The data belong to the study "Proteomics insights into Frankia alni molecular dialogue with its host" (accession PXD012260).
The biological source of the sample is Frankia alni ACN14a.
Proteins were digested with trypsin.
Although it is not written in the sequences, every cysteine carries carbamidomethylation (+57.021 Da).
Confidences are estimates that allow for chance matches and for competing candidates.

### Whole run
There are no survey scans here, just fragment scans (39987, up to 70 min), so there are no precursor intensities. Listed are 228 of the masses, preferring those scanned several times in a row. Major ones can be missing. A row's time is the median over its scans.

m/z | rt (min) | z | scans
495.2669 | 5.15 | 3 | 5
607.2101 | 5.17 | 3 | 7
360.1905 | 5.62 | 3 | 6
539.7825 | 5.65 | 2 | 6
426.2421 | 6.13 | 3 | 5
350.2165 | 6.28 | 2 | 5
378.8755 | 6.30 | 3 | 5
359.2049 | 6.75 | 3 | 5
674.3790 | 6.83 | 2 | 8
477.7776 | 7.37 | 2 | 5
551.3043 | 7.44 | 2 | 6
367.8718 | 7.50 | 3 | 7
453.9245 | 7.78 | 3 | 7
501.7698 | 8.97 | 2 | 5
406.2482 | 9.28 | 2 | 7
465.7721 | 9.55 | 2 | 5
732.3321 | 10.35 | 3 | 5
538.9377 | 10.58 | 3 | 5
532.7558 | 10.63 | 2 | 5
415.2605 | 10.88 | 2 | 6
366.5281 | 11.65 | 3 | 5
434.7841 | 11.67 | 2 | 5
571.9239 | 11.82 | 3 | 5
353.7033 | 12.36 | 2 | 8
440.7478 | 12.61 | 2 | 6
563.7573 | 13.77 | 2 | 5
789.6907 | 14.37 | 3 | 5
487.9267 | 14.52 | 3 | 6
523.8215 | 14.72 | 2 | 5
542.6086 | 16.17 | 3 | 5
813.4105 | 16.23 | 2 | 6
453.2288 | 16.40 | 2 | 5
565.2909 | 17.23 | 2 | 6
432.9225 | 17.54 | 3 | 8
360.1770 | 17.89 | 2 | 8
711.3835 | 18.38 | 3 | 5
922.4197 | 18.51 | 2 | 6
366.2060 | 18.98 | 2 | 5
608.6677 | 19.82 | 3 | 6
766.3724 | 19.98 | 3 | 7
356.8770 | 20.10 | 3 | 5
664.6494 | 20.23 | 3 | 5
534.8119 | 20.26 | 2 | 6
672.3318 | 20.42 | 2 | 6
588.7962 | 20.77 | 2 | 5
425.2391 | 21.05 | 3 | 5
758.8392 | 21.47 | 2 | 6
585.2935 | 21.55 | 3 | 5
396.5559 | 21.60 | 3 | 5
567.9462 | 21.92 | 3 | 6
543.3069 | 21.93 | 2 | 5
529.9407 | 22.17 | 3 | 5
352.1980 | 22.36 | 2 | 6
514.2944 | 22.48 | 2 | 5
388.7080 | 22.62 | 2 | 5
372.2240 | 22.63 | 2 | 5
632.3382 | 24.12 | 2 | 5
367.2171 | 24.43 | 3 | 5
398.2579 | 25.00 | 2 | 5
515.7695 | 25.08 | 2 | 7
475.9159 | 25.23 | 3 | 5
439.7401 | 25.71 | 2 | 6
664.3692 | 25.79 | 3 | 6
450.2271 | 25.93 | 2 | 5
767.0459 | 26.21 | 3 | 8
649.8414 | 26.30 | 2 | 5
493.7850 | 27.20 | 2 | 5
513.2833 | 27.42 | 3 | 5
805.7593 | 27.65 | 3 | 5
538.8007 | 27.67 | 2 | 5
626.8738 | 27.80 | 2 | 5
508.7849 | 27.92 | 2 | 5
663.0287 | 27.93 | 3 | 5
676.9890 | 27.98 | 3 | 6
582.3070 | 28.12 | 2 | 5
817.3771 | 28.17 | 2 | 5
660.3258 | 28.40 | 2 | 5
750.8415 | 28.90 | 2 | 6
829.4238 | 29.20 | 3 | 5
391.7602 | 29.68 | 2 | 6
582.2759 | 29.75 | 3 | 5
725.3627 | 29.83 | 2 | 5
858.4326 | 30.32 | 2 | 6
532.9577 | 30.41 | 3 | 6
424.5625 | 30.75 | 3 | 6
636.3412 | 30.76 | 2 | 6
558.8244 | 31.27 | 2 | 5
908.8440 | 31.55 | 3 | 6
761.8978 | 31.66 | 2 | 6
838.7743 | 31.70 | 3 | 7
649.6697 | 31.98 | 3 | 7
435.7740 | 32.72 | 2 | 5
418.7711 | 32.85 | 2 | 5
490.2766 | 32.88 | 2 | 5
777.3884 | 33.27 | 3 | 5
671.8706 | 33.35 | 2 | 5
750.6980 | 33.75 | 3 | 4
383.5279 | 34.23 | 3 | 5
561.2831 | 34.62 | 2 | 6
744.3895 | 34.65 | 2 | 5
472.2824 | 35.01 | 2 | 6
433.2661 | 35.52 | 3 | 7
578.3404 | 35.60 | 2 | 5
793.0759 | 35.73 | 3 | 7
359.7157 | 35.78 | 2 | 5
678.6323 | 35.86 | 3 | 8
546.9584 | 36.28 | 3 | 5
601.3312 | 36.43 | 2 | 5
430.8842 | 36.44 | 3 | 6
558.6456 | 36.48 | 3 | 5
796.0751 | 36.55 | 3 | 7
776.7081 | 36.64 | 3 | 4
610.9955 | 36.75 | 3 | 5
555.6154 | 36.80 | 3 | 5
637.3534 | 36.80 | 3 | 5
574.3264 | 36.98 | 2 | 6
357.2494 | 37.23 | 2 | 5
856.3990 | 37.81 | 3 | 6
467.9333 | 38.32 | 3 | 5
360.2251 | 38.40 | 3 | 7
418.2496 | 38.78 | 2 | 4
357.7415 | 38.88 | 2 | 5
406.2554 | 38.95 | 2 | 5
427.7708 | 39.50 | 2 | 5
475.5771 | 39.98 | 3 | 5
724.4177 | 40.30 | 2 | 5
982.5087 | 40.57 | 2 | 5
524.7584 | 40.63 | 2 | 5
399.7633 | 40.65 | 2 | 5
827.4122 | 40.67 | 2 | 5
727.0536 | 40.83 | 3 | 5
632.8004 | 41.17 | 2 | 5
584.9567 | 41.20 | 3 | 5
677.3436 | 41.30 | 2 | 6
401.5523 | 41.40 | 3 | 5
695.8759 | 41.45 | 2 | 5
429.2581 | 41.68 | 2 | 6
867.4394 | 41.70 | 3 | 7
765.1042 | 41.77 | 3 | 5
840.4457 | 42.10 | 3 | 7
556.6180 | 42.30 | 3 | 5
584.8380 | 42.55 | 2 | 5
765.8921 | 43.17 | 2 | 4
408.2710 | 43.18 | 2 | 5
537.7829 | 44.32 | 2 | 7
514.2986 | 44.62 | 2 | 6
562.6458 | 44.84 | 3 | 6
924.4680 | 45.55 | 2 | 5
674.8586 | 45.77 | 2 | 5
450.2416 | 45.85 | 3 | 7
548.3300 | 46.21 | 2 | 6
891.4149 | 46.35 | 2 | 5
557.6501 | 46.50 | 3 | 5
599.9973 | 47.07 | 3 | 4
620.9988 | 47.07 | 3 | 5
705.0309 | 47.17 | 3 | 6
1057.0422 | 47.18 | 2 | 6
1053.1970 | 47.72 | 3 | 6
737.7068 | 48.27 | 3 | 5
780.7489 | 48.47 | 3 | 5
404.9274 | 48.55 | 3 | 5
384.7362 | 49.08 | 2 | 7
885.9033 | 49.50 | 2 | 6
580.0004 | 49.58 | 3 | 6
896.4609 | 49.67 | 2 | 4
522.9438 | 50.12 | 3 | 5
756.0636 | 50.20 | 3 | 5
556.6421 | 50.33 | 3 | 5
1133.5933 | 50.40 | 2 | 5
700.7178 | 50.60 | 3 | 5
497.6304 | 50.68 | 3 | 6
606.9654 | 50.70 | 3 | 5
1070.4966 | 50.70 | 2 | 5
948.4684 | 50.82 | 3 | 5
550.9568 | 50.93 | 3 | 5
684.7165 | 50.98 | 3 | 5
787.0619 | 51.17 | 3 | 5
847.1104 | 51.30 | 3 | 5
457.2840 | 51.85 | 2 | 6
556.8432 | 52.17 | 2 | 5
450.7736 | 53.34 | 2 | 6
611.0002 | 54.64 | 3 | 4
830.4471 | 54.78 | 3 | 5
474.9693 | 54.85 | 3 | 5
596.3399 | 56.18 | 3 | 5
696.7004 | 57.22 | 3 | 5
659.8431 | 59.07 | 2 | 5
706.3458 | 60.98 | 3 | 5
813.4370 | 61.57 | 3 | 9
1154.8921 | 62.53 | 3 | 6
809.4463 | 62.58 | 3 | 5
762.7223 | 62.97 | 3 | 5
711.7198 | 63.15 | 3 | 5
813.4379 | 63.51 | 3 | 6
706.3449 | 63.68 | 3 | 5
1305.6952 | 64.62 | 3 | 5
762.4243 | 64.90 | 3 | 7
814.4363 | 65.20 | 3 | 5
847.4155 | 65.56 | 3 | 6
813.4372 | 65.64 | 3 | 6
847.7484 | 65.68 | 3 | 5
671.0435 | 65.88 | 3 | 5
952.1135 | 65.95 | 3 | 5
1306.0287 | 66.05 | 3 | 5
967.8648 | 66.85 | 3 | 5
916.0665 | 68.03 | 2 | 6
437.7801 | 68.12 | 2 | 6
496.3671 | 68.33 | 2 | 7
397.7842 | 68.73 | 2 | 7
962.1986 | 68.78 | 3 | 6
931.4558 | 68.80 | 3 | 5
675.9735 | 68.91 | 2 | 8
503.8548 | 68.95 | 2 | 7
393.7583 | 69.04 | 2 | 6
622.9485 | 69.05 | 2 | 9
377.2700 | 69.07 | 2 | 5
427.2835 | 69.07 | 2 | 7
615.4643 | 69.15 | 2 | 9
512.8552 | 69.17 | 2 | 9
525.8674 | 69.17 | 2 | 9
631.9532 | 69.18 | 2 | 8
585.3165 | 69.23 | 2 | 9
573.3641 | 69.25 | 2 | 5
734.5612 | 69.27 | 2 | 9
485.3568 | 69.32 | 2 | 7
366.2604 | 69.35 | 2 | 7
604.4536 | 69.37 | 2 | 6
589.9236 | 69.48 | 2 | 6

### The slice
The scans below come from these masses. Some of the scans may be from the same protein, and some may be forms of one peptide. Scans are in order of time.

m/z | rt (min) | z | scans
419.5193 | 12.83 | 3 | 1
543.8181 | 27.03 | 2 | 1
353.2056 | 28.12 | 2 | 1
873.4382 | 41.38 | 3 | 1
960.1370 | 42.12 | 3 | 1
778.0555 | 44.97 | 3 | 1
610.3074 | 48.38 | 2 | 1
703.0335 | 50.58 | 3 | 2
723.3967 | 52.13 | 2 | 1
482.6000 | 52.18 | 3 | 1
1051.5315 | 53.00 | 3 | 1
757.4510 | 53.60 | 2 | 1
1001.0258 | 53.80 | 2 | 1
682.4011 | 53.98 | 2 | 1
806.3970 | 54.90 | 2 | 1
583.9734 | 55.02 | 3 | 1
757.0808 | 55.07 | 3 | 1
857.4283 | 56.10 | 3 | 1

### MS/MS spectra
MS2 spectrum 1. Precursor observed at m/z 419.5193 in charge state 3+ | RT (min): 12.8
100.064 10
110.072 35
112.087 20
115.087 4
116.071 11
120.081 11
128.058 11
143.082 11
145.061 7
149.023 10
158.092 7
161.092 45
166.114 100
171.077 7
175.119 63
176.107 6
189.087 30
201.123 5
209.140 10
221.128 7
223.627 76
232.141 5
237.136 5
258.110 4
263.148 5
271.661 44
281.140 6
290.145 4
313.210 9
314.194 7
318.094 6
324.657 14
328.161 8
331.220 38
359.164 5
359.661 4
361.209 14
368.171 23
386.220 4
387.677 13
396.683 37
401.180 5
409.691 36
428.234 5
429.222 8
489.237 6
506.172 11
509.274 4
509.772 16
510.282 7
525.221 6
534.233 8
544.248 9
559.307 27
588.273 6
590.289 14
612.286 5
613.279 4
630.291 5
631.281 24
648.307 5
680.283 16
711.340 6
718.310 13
Fragment annotation: nothing assigned
First choice: no confident match

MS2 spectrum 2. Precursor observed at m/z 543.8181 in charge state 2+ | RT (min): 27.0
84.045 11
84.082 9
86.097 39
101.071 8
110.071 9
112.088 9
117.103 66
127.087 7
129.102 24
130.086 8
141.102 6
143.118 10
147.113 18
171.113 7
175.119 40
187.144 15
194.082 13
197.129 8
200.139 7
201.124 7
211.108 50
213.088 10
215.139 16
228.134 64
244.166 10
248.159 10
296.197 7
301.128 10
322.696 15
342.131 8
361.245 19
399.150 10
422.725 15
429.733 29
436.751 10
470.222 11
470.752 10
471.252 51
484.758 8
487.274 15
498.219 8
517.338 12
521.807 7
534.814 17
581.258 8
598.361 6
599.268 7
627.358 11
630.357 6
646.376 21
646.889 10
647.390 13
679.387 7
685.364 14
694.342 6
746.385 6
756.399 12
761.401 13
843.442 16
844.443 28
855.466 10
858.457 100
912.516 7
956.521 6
Fragment annotation:
175.12	y1
322.70	y5++
436.75	y7++
487.27	y8++
215.14	b2
912.52	b8
627.36	y5-NH3
756.40	y6-NH3
855.47	y7-NH3
956.52	y8-NH3
197.13	b2-H2O
296.20	b3-H2O
187.14	a2
534.81	prec-H2O++
84.05	Imm-E-H2O
86.10	Imm-L/I
112.09	Imm-R-NH3
First choice: LTVEALRER
Reliability: near certain
Likely co-fragmented peptide: VQPDEGVTLK (2+), giving y1 147.11, b2 228.13, y3 361.25, y5 517.34, y6 646.38, y7 761.40, y8 858.46

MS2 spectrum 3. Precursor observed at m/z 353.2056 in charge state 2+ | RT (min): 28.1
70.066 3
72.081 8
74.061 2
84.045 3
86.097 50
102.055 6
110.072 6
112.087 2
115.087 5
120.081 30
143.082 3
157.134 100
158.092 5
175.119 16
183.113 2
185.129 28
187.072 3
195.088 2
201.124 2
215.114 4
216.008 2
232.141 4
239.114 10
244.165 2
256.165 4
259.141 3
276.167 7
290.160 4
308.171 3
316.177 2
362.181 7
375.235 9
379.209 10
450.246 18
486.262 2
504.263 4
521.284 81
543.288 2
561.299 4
Fragment annotation:
175.12	y1
232.14	y2
379.21	y3
450.25	y4
521.28	y5
185.13	b2
256.17	b3
158.09	y1-NH3
215.11	y2-NH3
362.18	y3-NH3
157.13	a2
115.09	internal-AA-CO
143.08	internal-AA
86.10	Imm-L/I
112.09	Imm-R-NH3
120.08	Imm-F
First choice: AIAAFGR
Reliability: near certain

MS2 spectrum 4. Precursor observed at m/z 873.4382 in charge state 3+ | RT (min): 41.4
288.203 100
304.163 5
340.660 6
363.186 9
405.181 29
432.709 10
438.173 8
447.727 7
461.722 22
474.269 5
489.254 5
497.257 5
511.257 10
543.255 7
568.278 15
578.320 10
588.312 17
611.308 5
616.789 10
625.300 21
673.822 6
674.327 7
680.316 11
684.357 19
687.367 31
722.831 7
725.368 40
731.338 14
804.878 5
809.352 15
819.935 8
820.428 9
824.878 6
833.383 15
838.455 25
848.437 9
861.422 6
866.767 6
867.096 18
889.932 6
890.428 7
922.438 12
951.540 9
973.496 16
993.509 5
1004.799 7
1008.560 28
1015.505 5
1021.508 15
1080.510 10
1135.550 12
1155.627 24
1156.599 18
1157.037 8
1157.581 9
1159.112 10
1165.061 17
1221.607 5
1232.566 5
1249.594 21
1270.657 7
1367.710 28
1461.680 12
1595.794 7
Fragment annotation:
288.20	y2
474.27	y4
588.31	y5
725.37	y6
363.19	y6++
838.46	y7
951.54	y8
1008.56	y9
1155.63	y10
578.32	y10++
1270.66	y11
1367.71	y12
684.36	y12++
1595.79	y14
543.26	b4
680.32	b5
340.66	b5++
809.35	b6
405.18	b6++
922.44	b7
461.72	b7++
1021.51	b8
511.26	b8++
1135.55	b9
568.28	b9++
1249.59	b10
625.30	b10++
673.82	b11++
1461.68	b12
731.34	b12++
804.88	b13++
833.38	b14++
889.93	b15++
1165.06	b20++
1221.61	b21++
1232.57	b10-NH3
616.79	b10-NH3++
722.83	b12-NH3++
824.88	b14-NH3++
993.51	a8
866.77	prec-H2O+++
867.10	prec-NH3+++
438.17	internal-HNAD
674.33	b11++ isotope
890.43	b15++ isotope
First choice: ERQEHELVNNPDFGLLHNADLR picked at isotope +2
Reliability: very likely

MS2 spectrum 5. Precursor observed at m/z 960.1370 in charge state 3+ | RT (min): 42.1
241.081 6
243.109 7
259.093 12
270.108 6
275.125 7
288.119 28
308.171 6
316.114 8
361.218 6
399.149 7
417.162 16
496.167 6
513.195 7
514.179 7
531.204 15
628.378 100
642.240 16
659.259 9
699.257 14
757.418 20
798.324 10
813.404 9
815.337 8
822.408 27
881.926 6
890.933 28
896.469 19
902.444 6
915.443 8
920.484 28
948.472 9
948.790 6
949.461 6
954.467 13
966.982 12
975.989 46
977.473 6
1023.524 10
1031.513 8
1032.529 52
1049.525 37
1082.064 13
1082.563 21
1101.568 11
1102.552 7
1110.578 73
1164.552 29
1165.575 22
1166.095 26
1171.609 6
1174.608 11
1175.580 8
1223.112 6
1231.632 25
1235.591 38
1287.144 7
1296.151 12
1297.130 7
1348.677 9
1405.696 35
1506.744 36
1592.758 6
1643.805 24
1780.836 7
Fragment annotation:
361.22	y3
628.38	y6
757.42	y7
920.48	y8
1049.53	y9
1164.55	y10
1348.68	y12
1405.70	y13
1506.74	y14
890.93	y16++
975.99	y18++
1032.53	y19++
1082.06	y20++
1110.58	y21++
1174.61	y22++
1231.63	y23++
1296.15	y24++
288.12	b3
417.16	b4
531.20	b5
659.26	b6
1235.59	b12
1643.81	b16
822.41	b16++
915.44	b18++
1031.51	y9-H2O
881.93	y16-H2O++
966.98	y18-H2O++
1023.52	y19-H2O++
1101.57	y21-H2O++
1166.10	y22-NH3++
1223.11	y23-NH3++
1287.14	y24-H2O++
270.11	b3-H2O
399.15	b4-H2O
513.20	b5-H2O
514.18	b5-NH3
642.24	b6-NH3
699.26	b7-NH3
798.32	b8-NH3
813.40	b16-H2O++
954.47	prec-NH3+++
241.08	internal-EE-H2O
243.11	internal-NQ
259.09	internal-EE
275.13	internal-HH
308.17	internal-GLH
316.11	internal-GEE
1082.56	y20++ isotope
First choice: TGEENQGVIGLHHTGLADEYEPGLSVR
Reliability: near certain

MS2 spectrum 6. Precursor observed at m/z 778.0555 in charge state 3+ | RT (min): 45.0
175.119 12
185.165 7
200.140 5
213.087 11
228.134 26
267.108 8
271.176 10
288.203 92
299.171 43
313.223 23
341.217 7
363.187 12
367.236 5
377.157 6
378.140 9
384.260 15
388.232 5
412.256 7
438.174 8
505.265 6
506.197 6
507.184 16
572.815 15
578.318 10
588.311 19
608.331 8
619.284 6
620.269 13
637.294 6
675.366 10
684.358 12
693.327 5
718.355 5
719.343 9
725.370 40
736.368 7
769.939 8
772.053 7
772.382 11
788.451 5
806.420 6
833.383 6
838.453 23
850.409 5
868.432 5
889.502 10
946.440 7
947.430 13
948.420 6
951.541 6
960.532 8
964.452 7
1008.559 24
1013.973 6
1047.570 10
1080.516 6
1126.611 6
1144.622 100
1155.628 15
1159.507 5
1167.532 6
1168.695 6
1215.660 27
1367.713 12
Fragment annotation:
175.12	y1
288.20	y2
588.31	y5
725.37	y6
363.19	y6++
838.45	y7
951.54	y8
1008.56	y9
1155.63	y10
578.32	y10++
1367.71	y12
684.36	y12++
637.29	b5
736.37	b6
850.41	b7
964.45	b8
271.18	y2-NH3
377.16	b3-H2O
378.14	b3-NH3
506.20	b4-H2O
507.18	b4-NH3
619.28	b5-H2O
620.27	b5-NH3
718.36	b6-H2O
719.34	b6-NH3
833.38	b7-NH3
946.44	b8-H2O
947.43	b8-NH3
1159.51	b10-NH3
1013.97	b18-NH3++
772.05	prec-NH3+++
213.09	internal-PD
267.11	internal-EH
438.17	internal-HNAD
772.38	prec-NH3+++ isotope
First choice: QEHELVNNPDFGLLHNADLR picked at isotope +1
Reliability: near certain

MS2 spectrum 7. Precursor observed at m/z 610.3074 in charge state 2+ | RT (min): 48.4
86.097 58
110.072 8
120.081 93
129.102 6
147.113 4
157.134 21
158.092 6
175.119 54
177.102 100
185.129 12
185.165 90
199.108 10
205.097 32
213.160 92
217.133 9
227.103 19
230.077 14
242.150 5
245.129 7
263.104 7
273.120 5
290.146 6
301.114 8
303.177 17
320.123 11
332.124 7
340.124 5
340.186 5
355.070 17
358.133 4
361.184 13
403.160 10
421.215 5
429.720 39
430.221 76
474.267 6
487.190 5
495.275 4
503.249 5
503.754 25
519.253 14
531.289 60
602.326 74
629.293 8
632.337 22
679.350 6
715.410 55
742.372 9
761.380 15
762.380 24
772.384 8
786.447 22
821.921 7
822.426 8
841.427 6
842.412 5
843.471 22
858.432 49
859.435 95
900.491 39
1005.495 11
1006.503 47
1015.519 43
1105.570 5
Fragment annotation:
175.12	y1
290.15	y2
361.18	y3
474.27	y4
531.29	y5
602.33	y6
715.41	y7
786.45	y8
843.47	y9
900.49	y10
1015.52	y11
205.10	b2
320.12	b3
859.44	b10
158.09	y1-NH3
273.12	y2-NH3
487.19	b6-H2O
841.43	b10-H2O
177.10	a2
157.13	internal-AL-CO
185.13	internal-AL
230.08	internal-DGG
242.15	internal-GAL
263.10	internal-FD
301.11	internal-DGGA
86.10	Imm-L/I
120.08	Imm-F
First choice: GFDGGALAGLADR
Reliability: near certain
Likely co-fragmented peptide: IVFPELSEQR (2+), giving b2 213.16, y2 303.18, y4 519.25, y5 632.34, y6 761.38, y7 858.43, y8 1005.50

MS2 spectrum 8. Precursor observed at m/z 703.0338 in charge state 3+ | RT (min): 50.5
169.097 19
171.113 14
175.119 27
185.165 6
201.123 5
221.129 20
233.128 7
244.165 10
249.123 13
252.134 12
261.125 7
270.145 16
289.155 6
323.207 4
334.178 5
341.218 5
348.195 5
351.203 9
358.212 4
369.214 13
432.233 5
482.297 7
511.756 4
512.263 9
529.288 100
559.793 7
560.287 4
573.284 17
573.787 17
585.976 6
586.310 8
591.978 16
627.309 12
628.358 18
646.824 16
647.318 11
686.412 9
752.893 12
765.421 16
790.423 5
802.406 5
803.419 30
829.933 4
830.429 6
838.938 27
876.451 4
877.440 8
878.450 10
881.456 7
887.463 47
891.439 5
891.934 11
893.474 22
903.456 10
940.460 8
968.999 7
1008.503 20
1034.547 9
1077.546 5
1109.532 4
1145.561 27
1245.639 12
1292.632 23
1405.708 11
Fragment annotation:
175.12	y1
432.23	y3
529.29	y4
628.36	y5
765.42	y6
893.47	y7
1008.50	y8
1145.56	y9
573.28	y9++
1292.63	y10
646.82	y10++
1405.71	y11
752.89	y12++
803.42	y13++
838.94	y14++
887.46	y15++
591.98	y15+++
969.00	y16++
171.11	b2
334.18	b3
512.26	y4-NH3
876.45	y7-NH3
830.43	y14-NH3++
878.45	y15-H2O++
169.10	internal-PA
201.12	internal-TV
233.13	internal-YP-CO
252.13	internal-PAT-H2O
261.13	internal-YP
270.15	internal-PAT
369.21	internal-PATV
482.30	internal-PATVL
573.79	y9++ isotope
First choice: GIYPATVLFHDQHVPAWR
Reliability: near certain

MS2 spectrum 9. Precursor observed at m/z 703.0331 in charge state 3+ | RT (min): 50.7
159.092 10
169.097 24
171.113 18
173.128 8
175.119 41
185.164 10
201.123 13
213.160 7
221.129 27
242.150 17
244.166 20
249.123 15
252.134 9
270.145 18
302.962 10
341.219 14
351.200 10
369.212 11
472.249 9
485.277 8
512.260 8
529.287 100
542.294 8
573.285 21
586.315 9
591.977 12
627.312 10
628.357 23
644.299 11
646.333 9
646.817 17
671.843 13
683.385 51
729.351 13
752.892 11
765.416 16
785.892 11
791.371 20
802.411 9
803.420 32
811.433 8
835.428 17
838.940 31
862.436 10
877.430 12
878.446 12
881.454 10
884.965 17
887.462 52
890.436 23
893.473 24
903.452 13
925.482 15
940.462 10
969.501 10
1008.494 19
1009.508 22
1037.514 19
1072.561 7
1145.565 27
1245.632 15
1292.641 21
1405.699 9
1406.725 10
Same precursor as scan 8 and at about the same time. Shared peaks include scan 8's y10, y10++, y11, y12++, y13++, y14++, y15++ and y15+++.
Fragment annotation:
175.12	y1
529.29	y4
628.36	y5
765.42	y6
893.47	y7
1008.49	y8
1145.57	y9
573.29	y9++
1292.64	y10
646.82	y10++
1405.70	y11
752.89	y12++
803.42	y13++
838.94	y14++
887.46	y15++
591.98	y15+++
646.33	y16+++
171.11	b2
671.84	b12++
512.26	y4-NH3
878.45	y15-H2O++
169.10	internal-PA
173.13	internal-TV-CO
185.16	internal-VL-CO
201.12	internal-TV
213.16	internal-VL
252.13	internal-PAT-H2O
270.15	internal-PAT
369.21	internal-PATV
159.09	Imm-W
First choice: GIYPATVLFHDQHVPAWR
Reliability: near certain

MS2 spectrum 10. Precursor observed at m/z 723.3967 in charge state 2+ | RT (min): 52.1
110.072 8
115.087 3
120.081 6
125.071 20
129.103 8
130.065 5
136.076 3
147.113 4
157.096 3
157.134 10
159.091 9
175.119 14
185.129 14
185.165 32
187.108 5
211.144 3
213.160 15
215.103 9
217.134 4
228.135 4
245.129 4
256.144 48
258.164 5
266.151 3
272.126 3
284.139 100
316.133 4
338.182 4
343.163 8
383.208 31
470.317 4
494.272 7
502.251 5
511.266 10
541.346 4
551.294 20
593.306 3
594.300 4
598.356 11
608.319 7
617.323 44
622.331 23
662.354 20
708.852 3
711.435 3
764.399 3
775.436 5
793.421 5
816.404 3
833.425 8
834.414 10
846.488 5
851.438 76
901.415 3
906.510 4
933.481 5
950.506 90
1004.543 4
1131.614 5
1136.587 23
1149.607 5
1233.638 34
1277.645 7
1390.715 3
Fragment annotation:
175.12	y1
338.18	y2
494.27	y4
551.29	y5
622.33	y6
851.44	y8
950.51	y9
1136.59	y10
1233.64	y11
617.32	y11++
213.16	b2
833.43	y8-H2O
834.41	y8-NH3
933.48	y9-NH3
608.32	y11-H2O++
185.17	a2
129.10	internal-GV-CO
157.10	internal-GV
211.14	internal-LP
228.14	internal-VQ
256.14	internal-PW-CO
284.14	internal-PW
383.21	internal-PWV
511.27	internal-PWVQ
136.08	Imm-Y
159.09	Imm-W
First choice: VLPWVQTAGGVYR
Reliability: near certain

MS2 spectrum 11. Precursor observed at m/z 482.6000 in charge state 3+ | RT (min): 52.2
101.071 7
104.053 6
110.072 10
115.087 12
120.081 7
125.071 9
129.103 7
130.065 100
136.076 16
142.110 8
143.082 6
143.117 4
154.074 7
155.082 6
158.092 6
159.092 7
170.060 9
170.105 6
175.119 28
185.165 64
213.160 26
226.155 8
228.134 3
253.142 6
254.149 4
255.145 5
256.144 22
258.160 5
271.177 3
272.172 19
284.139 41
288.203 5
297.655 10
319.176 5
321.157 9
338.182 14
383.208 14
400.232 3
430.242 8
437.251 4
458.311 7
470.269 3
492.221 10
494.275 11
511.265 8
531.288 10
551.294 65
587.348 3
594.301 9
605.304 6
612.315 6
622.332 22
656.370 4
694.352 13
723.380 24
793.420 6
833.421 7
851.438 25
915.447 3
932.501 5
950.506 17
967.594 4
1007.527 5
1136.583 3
The same neutral mass as scan 10, in a different charge state and at about the same time. Recurring here: that scan's y1, y2, y4, y5, y6, y8, y9 and y10.
Fragment annotation:
175.12	y1
338.18	y2
437.25	y3
494.28	y4
551.29	y5
622.33	y6
723.38	y7
851.44	y8
950.51	y9
1136.58	y10
213.16	b2
158.09	y1-NH3
321.16	y2-NH3
605.30	y6-NH3
833.42	y8-H2O
932.50	y9-H2O
185.17	a2
228.13	internal-VQ
256.14	internal-PW-CO
284.14	internal-PW
383.21	internal-PWV
511.27	internal-PWVQ
612.32	internal-PWVQT
101.07	Imm-Q
136.08	Imm-Y
159.09	Imm-W
First choice: VLPWVQTAGGVYR
Reliability: near certain
Likely co-fragmented peptide: AAGVGWIVYTSAPR (3+), giving b2 143.08, y2 272.17, y4 430.24, y5 531.29, y6 694.35, y7 793.42

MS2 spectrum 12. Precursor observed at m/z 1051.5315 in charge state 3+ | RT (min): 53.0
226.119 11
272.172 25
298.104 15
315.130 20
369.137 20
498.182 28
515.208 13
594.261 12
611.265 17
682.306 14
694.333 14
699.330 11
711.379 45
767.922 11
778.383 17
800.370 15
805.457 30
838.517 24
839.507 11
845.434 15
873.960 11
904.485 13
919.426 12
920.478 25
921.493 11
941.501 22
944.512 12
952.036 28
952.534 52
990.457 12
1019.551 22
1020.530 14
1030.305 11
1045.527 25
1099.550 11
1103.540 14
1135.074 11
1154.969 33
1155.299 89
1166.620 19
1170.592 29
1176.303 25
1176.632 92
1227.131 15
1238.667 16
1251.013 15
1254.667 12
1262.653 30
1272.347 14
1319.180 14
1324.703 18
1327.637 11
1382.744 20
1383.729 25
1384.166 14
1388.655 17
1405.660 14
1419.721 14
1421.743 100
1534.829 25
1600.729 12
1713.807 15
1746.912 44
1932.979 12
Fragment annotation:
272.17	y2
805.46	y6
920.48	y7
1019.55	y8
1166.62	y9
1324.70	y11
1421.74	y12
711.38	y12++
1534.83	y13
767.92	y13++
1746.91	y15
873.96	y15++
1932.98	y17
1099.55	y20++
1135.07	y21++
1170.59	y22++
1227.13	y23++
1262.65	y24++
1319.18	y25++
1383.73	y26++
315.13	b3
515.21	b5
699.33	b7
1405.66	b15
298.10	b3-NH3
369.14	b4-NH3
498.18	b5-NH3
611.27	b6-NH3
682.31	b7-NH3
1388.66	b15-NH3
694.33	b15-H2O++
1600.73	b17-NH3
800.37	b17-H2O++
1713.81	b18-NH3
1045.53	prec-NH3+++
First choice: QGEAEIAIAAGHAGEPDLPGTFVDYELKPR picked at isotope +1
Reliability: near certain

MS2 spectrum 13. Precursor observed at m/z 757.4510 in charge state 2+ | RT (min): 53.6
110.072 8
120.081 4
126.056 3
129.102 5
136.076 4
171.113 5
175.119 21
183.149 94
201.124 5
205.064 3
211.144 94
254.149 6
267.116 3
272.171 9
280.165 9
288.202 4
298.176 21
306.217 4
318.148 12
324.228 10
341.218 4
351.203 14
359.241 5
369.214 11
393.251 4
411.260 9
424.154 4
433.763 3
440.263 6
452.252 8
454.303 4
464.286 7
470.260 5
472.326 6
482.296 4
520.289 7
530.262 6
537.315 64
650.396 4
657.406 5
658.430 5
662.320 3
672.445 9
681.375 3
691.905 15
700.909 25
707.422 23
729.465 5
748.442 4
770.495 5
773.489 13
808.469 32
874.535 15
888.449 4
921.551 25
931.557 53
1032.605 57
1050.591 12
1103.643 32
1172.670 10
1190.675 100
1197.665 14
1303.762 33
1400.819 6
Fragment annotation:
175.12	y1
288.20	y2
359.24	y3
472.33	y4
672.45	y6
773.49	y7
874.54	y8
931.56	y9
1032.61	y10
1103.64	y11
1190.68	y12
1303.76	y13
1400.82	y14
700.91	y14++
211.14	b2
324.23	b3
411.26	b4
482.30	b5
1172.67	y12-H2O
691.91	y14-H2O++
306.22	b3-H2O
393.25	b4-H2O
464.29	b5-H2O
183.15	a2
454.30	a5
748.44	prec-H2O++
201.12	internal-IS
280.17	internal-PIS-H2O
298.18	internal-PIS
369.21	internal-PISA
470.26	internal-PISAT
First choice: IPISATGTTSILALR
Reliability: near certain
Likely co-fragmented peptide: LGM[Oxidation]FELTGLPPAPR (2+), giving b2 171.11, y2 272.17, b3 318.15, y4 440.26, y5 537.32, y6 650.40, y7 707.42, y8 808.47, y9 921.55, y10 1050.59, y11 1197.67

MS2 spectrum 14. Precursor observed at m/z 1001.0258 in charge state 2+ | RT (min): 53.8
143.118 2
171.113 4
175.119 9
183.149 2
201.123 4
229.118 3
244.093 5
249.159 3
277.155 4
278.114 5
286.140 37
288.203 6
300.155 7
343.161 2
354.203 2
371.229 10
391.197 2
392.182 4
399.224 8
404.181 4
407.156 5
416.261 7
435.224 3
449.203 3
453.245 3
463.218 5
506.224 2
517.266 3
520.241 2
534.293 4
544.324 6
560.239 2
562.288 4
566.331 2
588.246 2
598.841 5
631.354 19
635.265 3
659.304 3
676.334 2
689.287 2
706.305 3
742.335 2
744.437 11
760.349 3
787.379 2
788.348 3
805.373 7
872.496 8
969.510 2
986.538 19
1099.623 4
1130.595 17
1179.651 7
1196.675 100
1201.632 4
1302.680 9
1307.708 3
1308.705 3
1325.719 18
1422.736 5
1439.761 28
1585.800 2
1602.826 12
Fragment annotation:
175.12	y1
288.20	y2
416.26	y3
544.32	y4
631.35	y5
744.44	y6
872.50	y7
986.54	y8
1099.62	y9
1196.68	y10
598.84	y10++
1325.72	y11
1439.76	y12
1602.83	y13
171.11	b2
286.14	b3
399.22	b4
562.29	b5
676.33	b6
805.37	b7
1585.80	b14
969.51	y8-NH3
1179.65	y10-NH3
1307.71	y11-H2O
1422.74	y12-NH3
659.30	b6-NH3
788.35	b7-NH3
143.12	a2
371.23	a4
534.29	a5
201.12	internal-LS
229.12	internal-DL
244.09	internal-NE
249.16	internal-LY-CO
277.16	internal-LY
278.11	internal-YN
300.16	internal-ADL
391.20	internal-LYN
392.18	internal-DLY
407.16	internal-YNE
453.25	internal-PINQ
463.22	internal-ADLY
506.22	internal-DLYN
520.24	internal-LYNE
566.33	internal-PINQL
1308.71	y11-H2O isotope
First choice: VADLYNEPINQLSQQLR
Reliability: near certain

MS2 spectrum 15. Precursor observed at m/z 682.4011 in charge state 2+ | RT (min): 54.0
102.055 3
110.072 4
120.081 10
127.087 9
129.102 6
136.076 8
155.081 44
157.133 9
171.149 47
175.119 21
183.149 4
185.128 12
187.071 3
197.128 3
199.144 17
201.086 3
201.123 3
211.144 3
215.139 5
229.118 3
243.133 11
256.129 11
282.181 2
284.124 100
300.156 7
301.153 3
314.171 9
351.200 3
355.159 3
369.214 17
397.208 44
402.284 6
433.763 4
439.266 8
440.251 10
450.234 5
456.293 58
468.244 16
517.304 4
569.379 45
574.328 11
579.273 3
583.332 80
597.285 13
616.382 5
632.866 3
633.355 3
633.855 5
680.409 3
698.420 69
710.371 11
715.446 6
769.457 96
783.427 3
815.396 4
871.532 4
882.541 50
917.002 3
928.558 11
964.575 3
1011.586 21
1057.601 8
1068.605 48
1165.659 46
Fragment annotation:
175.12	y1
456.29	y4
569.38	y5
698.42	y6
769.46	y7
882.54	y8
1011.59	y9
1068.61	y10
1165.66	y11
583.33	y11++
632.87	y12++
199.14	b2
439.27	y4-NH3
680.41	y6-H2O
574.33	y11-H2O++
171.15	a2
127.09	internal-PG-CO
155.08	internal-PG
157.13	internal-LA-CO
183.15	internal-LP-CO
185.13	internal-LA
187.07	internal-GE
197.13	internal-VP
201.09	internal-AE
211.14	internal-LP
215.14	internal-EL-CO
243.13	internal-EL
282.18	internal-LPA
284.12	internal-PGE
300.16	internal-GEL
314.17	internal-ELA
397.21	internal-PGEL
468.24	internal-PGELA
597.29	internal-PGELAE
102.06	Imm-E
First choice: VVPGELAELPALR
Reliability: near certain

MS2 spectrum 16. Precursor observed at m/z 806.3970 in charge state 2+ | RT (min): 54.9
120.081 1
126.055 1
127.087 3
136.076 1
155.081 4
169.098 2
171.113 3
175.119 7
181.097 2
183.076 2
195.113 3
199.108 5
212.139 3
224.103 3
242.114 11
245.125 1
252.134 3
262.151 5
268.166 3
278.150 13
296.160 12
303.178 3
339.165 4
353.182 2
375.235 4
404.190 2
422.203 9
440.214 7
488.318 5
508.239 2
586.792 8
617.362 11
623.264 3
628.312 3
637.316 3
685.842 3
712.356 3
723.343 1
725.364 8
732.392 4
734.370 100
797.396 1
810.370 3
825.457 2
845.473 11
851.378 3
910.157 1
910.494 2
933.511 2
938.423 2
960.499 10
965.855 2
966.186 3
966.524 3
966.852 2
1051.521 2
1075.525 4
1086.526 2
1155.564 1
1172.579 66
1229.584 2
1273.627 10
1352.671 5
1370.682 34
Fragment annotation:
175.12	y1
262.15	y2
375.24	y3
488.32	y4
617.36	y5
732.39	y6
845.47	y7
960.50	y8
1075.53	y9
1172.58	y10
586.79	y10++
1273.63	y11
637.32	y11++
1370.68	y12
685.84	y12++
734.37	y13++
242.11	b3
339.17	b4
440.21	b5
245.13	y2-NH3
628.31	y11-H2O++
1352.67	y12-H2O
725.36	y13-H2O++
224.10	b3-H2O
422.20	b5-H2O
797.40	prec-H2O++
127.09	internal-GP-CO
155.08	internal-GP
171.11	internal-PT-CO
181.10	internal-PT-H2O
195.11	internal-PP
199.11	internal-PT
252.13	internal-GPP
278.15	internal-PPT-H2O
296.16	internal-PPT
353.18	internal-GPPT
508.24	internal-PPTPD
623.26	internal-PPTPDD
First choice: SGPPTPDDLDELLSR
Reliability: near certain
Likely co-fragmented peptide: TGPVFGEGVAGNPALIQSSFADGAR (3+), giving y3 303.18, y7 723.34, y8 810.37, y10 1051.52, b12 1086.53

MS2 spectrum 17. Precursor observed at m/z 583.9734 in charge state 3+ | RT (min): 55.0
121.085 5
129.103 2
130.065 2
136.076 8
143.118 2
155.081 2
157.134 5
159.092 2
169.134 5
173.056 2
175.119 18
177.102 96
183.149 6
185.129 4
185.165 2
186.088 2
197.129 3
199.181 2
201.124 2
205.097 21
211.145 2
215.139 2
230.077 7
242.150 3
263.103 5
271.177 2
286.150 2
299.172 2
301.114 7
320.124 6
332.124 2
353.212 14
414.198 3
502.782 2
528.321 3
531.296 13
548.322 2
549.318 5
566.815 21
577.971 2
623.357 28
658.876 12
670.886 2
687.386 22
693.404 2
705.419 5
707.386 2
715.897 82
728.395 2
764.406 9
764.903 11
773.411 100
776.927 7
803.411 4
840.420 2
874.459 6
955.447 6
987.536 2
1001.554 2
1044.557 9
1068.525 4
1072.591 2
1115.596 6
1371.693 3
Compared with scan 7, this peptide measures about 530.30 Da heavier. The peaks in common include scan 7's b2, b3 and y1.
Fragment annotation:
175.12	y1
549.32	y4
705.42	y5
353.21	y5++
502.78	y8++
531.30	y9++
566.82	y10++
623.36	y11++
658.88	y12++
687.39	y13++
715.90	y14++
773.41	y15++
205.10	b2
320.12	b3
286.15	y2-NH3
803.41	y6-NH3
874.46	y7-NH3
987.54	y8-NH3
1044.56	y9-NH3
1115.60	y10-NH3
707.39	y14-NH3++
764.41	y15-H2O++
764.90	y15-NH3++
177.10	a2
577.97	prec-H2O+++
157.13	internal-AL-CO
173.06	internal-DG
185.13	internal-AL
186.09	internal-GGA
230.08	internal-DGG
242.15	internal-GAL
263.10	internal-FD
299.17	internal-GGAL
301.11	internal-DGGA
First choice: GFDGGALAGLADRFVQR
Reliability: near certain

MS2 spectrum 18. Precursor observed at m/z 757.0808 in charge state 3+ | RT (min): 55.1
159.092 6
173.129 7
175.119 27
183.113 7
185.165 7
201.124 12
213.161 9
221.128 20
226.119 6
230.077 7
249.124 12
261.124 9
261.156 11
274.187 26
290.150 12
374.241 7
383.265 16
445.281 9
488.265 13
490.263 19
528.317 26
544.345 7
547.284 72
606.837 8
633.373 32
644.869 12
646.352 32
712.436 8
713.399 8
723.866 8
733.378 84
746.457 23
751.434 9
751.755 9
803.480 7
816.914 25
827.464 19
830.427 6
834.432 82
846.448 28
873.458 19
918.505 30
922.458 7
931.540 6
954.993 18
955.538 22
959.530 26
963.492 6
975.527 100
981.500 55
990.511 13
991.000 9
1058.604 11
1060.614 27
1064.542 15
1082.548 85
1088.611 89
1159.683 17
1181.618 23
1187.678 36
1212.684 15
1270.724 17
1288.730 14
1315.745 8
Fragment annotation:
175.12	y1
274.19	y2
490.26	y4
547.28	y5
646.35	y6
733.38	y7
834.43	y8
981.50	y9
1082.55	y10
1181.62	y11
633.37	b5
746.46	b6
803.48	b7
918.51	b8
975.53	b9
488.27	b9++
1088.61	b10
1187.68	b11
1288.73	b12
644.87	b12++
963.49	y9-H2O
1064.54	y10-H2O
1270.72	b12-H2O
1060.61	a10
1159.68	a11
173.13	internal-VT-CO
183.11	internal-VT-H2O
185.17	internal-VL-CO
201.12	internal-VT
213.16	internal-VL
221.13	internal-TF-CO
230.08	internal-GDG
249.12	internal-TF
First choice: RLTYVLGDGLVTFTSVGSEVR
Reliability: near certain
Likely co-fragmented peptide: RYAGIGDIIVGTVKDALPGAGVK (3+), giving y4 374.24, y6 528.32, y8 712.44, y9 827.46, b8 846.45, b9 959.53, b10 1058.60, b13 1315.75

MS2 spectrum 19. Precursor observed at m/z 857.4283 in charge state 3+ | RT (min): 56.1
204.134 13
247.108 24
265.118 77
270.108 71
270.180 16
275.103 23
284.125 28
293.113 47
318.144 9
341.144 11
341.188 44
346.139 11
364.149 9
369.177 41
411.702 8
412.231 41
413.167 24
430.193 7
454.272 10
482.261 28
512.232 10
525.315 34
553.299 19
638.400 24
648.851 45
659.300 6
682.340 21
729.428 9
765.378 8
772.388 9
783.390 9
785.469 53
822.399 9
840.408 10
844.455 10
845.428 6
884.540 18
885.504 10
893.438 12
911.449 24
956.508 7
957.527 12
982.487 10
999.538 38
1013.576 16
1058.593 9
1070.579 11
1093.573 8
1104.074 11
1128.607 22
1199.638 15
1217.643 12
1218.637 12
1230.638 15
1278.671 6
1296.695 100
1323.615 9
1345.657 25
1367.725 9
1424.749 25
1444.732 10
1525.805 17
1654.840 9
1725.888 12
Fragment annotation:
204.13	y2
341.19	y3
412.23	y4
525.32	y5
638.40	y6
785.47	y7
884.54	y8
1013.58	y9
1128.61	y10
1199.64	y11
1296.70	y12
648.85	y12++
1367.73	y13
1424.75	y14
1525.81	y15
1654.84	y16
1725.89	y17
1104.07	y22++
293.11	b2
364.15	b3
1278.67	y12-H2O
275.10	b2-H2O
346.14	b3-H2O
265.12	a2
270.11	internal-PGD
284.13	internal-PAD
341.14	internal-APGD
369.18	internal-PGDV
413.17	internal-PADE
482.26	internal-PGDVL
512.23	internal-PADEV
553.30	internal-PGDVLA
659.30	internal-PADEVF
First choice: EYAPGDVLAETGAPADEVFLIAHGK
Reliability: near certain
Likely co-fragmented peptide: IGVVDGDTLDVQDVLR (2+), giving b3 270.18, y6 729.43, y7 844.46, y11 1230.64, y12 1345.66, y13 1444.73

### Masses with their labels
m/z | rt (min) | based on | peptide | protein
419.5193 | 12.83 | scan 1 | unknown | -
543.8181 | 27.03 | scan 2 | LTVEALRER | Nucleotide-binding protein (Q0RBQ5)
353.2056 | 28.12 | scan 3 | AIAAFGR | Nucleotide-binding protein (Q0RBQ5)
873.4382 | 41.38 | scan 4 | ERQEHELVNNPDFGLLHNADLR picked at isotope +2 | Nucleotide-binding protein (Q0RBQ5)
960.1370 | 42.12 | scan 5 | TGEENQGVIGLHHTGLADEYEPGLSVR | Nucleotide-binding protein (Q0RBQ5)
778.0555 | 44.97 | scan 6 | QEHELVNNPDFGLLHNADLR picked at isotope +1 | Nucleotide-binding protein (Q0RBQ5)
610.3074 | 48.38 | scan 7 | GFDGGALAGLADR | Nucleotide-binding protein (Q0RBQ5)
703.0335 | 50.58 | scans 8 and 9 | GIYPATVLFHDQHVPAWR | Nucleotide-binding protein (Q0RBQ5)
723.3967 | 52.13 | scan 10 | VLPWVQTAGGVYR | Nucleotide-binding protein (Q0RBQ5)
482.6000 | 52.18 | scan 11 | VLPWVQTAGGVYR | Nucleotide-binding protein (Q0RBQ5)
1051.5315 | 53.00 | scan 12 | QGEAEIAIAAGHAGEPDLPGTFVDYELKPR picked at isotope +1 | Nucleotide-binding protein (Q0RBQ5)
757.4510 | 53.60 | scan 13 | IPISATGTTSILALR | Nucleotide-binding protein (Q0RBQ5)
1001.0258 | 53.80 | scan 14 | VADLYNEPINQLSQQLR | Nucleotide-binding protein (Q0RBQ5)
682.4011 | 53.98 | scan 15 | VVPGELAELPALR | Nucleotide-binding protein (Q0RBQ5)
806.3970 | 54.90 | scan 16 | SGPPTPDDLDELLSR | Nucleotide-binding protein (Q0RBQ5)
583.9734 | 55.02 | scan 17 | GFDGGALAGLADRFVQR | Nucleotide-binding protein (Q0RBQ5)
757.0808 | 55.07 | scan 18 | RLTYVLGDGLVTFTSVGSEVR | Nucleotide-binding protein (Q0RBQ5)
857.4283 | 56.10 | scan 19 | EYAPGDVLAETGAPADEVFLIAHGK | Nucleotide-binding protein (Q0RBQ5)

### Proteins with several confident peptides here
- Scans 2, 3, 4, 5, 6, 7, 8, 9, 10, 11, 12, 13, 14, 15, 16, 17, 18 and 19: 16 peptides of Nucleotide-binding protein (FRAAL6506, Q0RBQ5). These scans cover residues 57-69, 73-148, 232-261, 278-323, 330-344, 357-363, 369-386 and 396-437 of its 475 residues.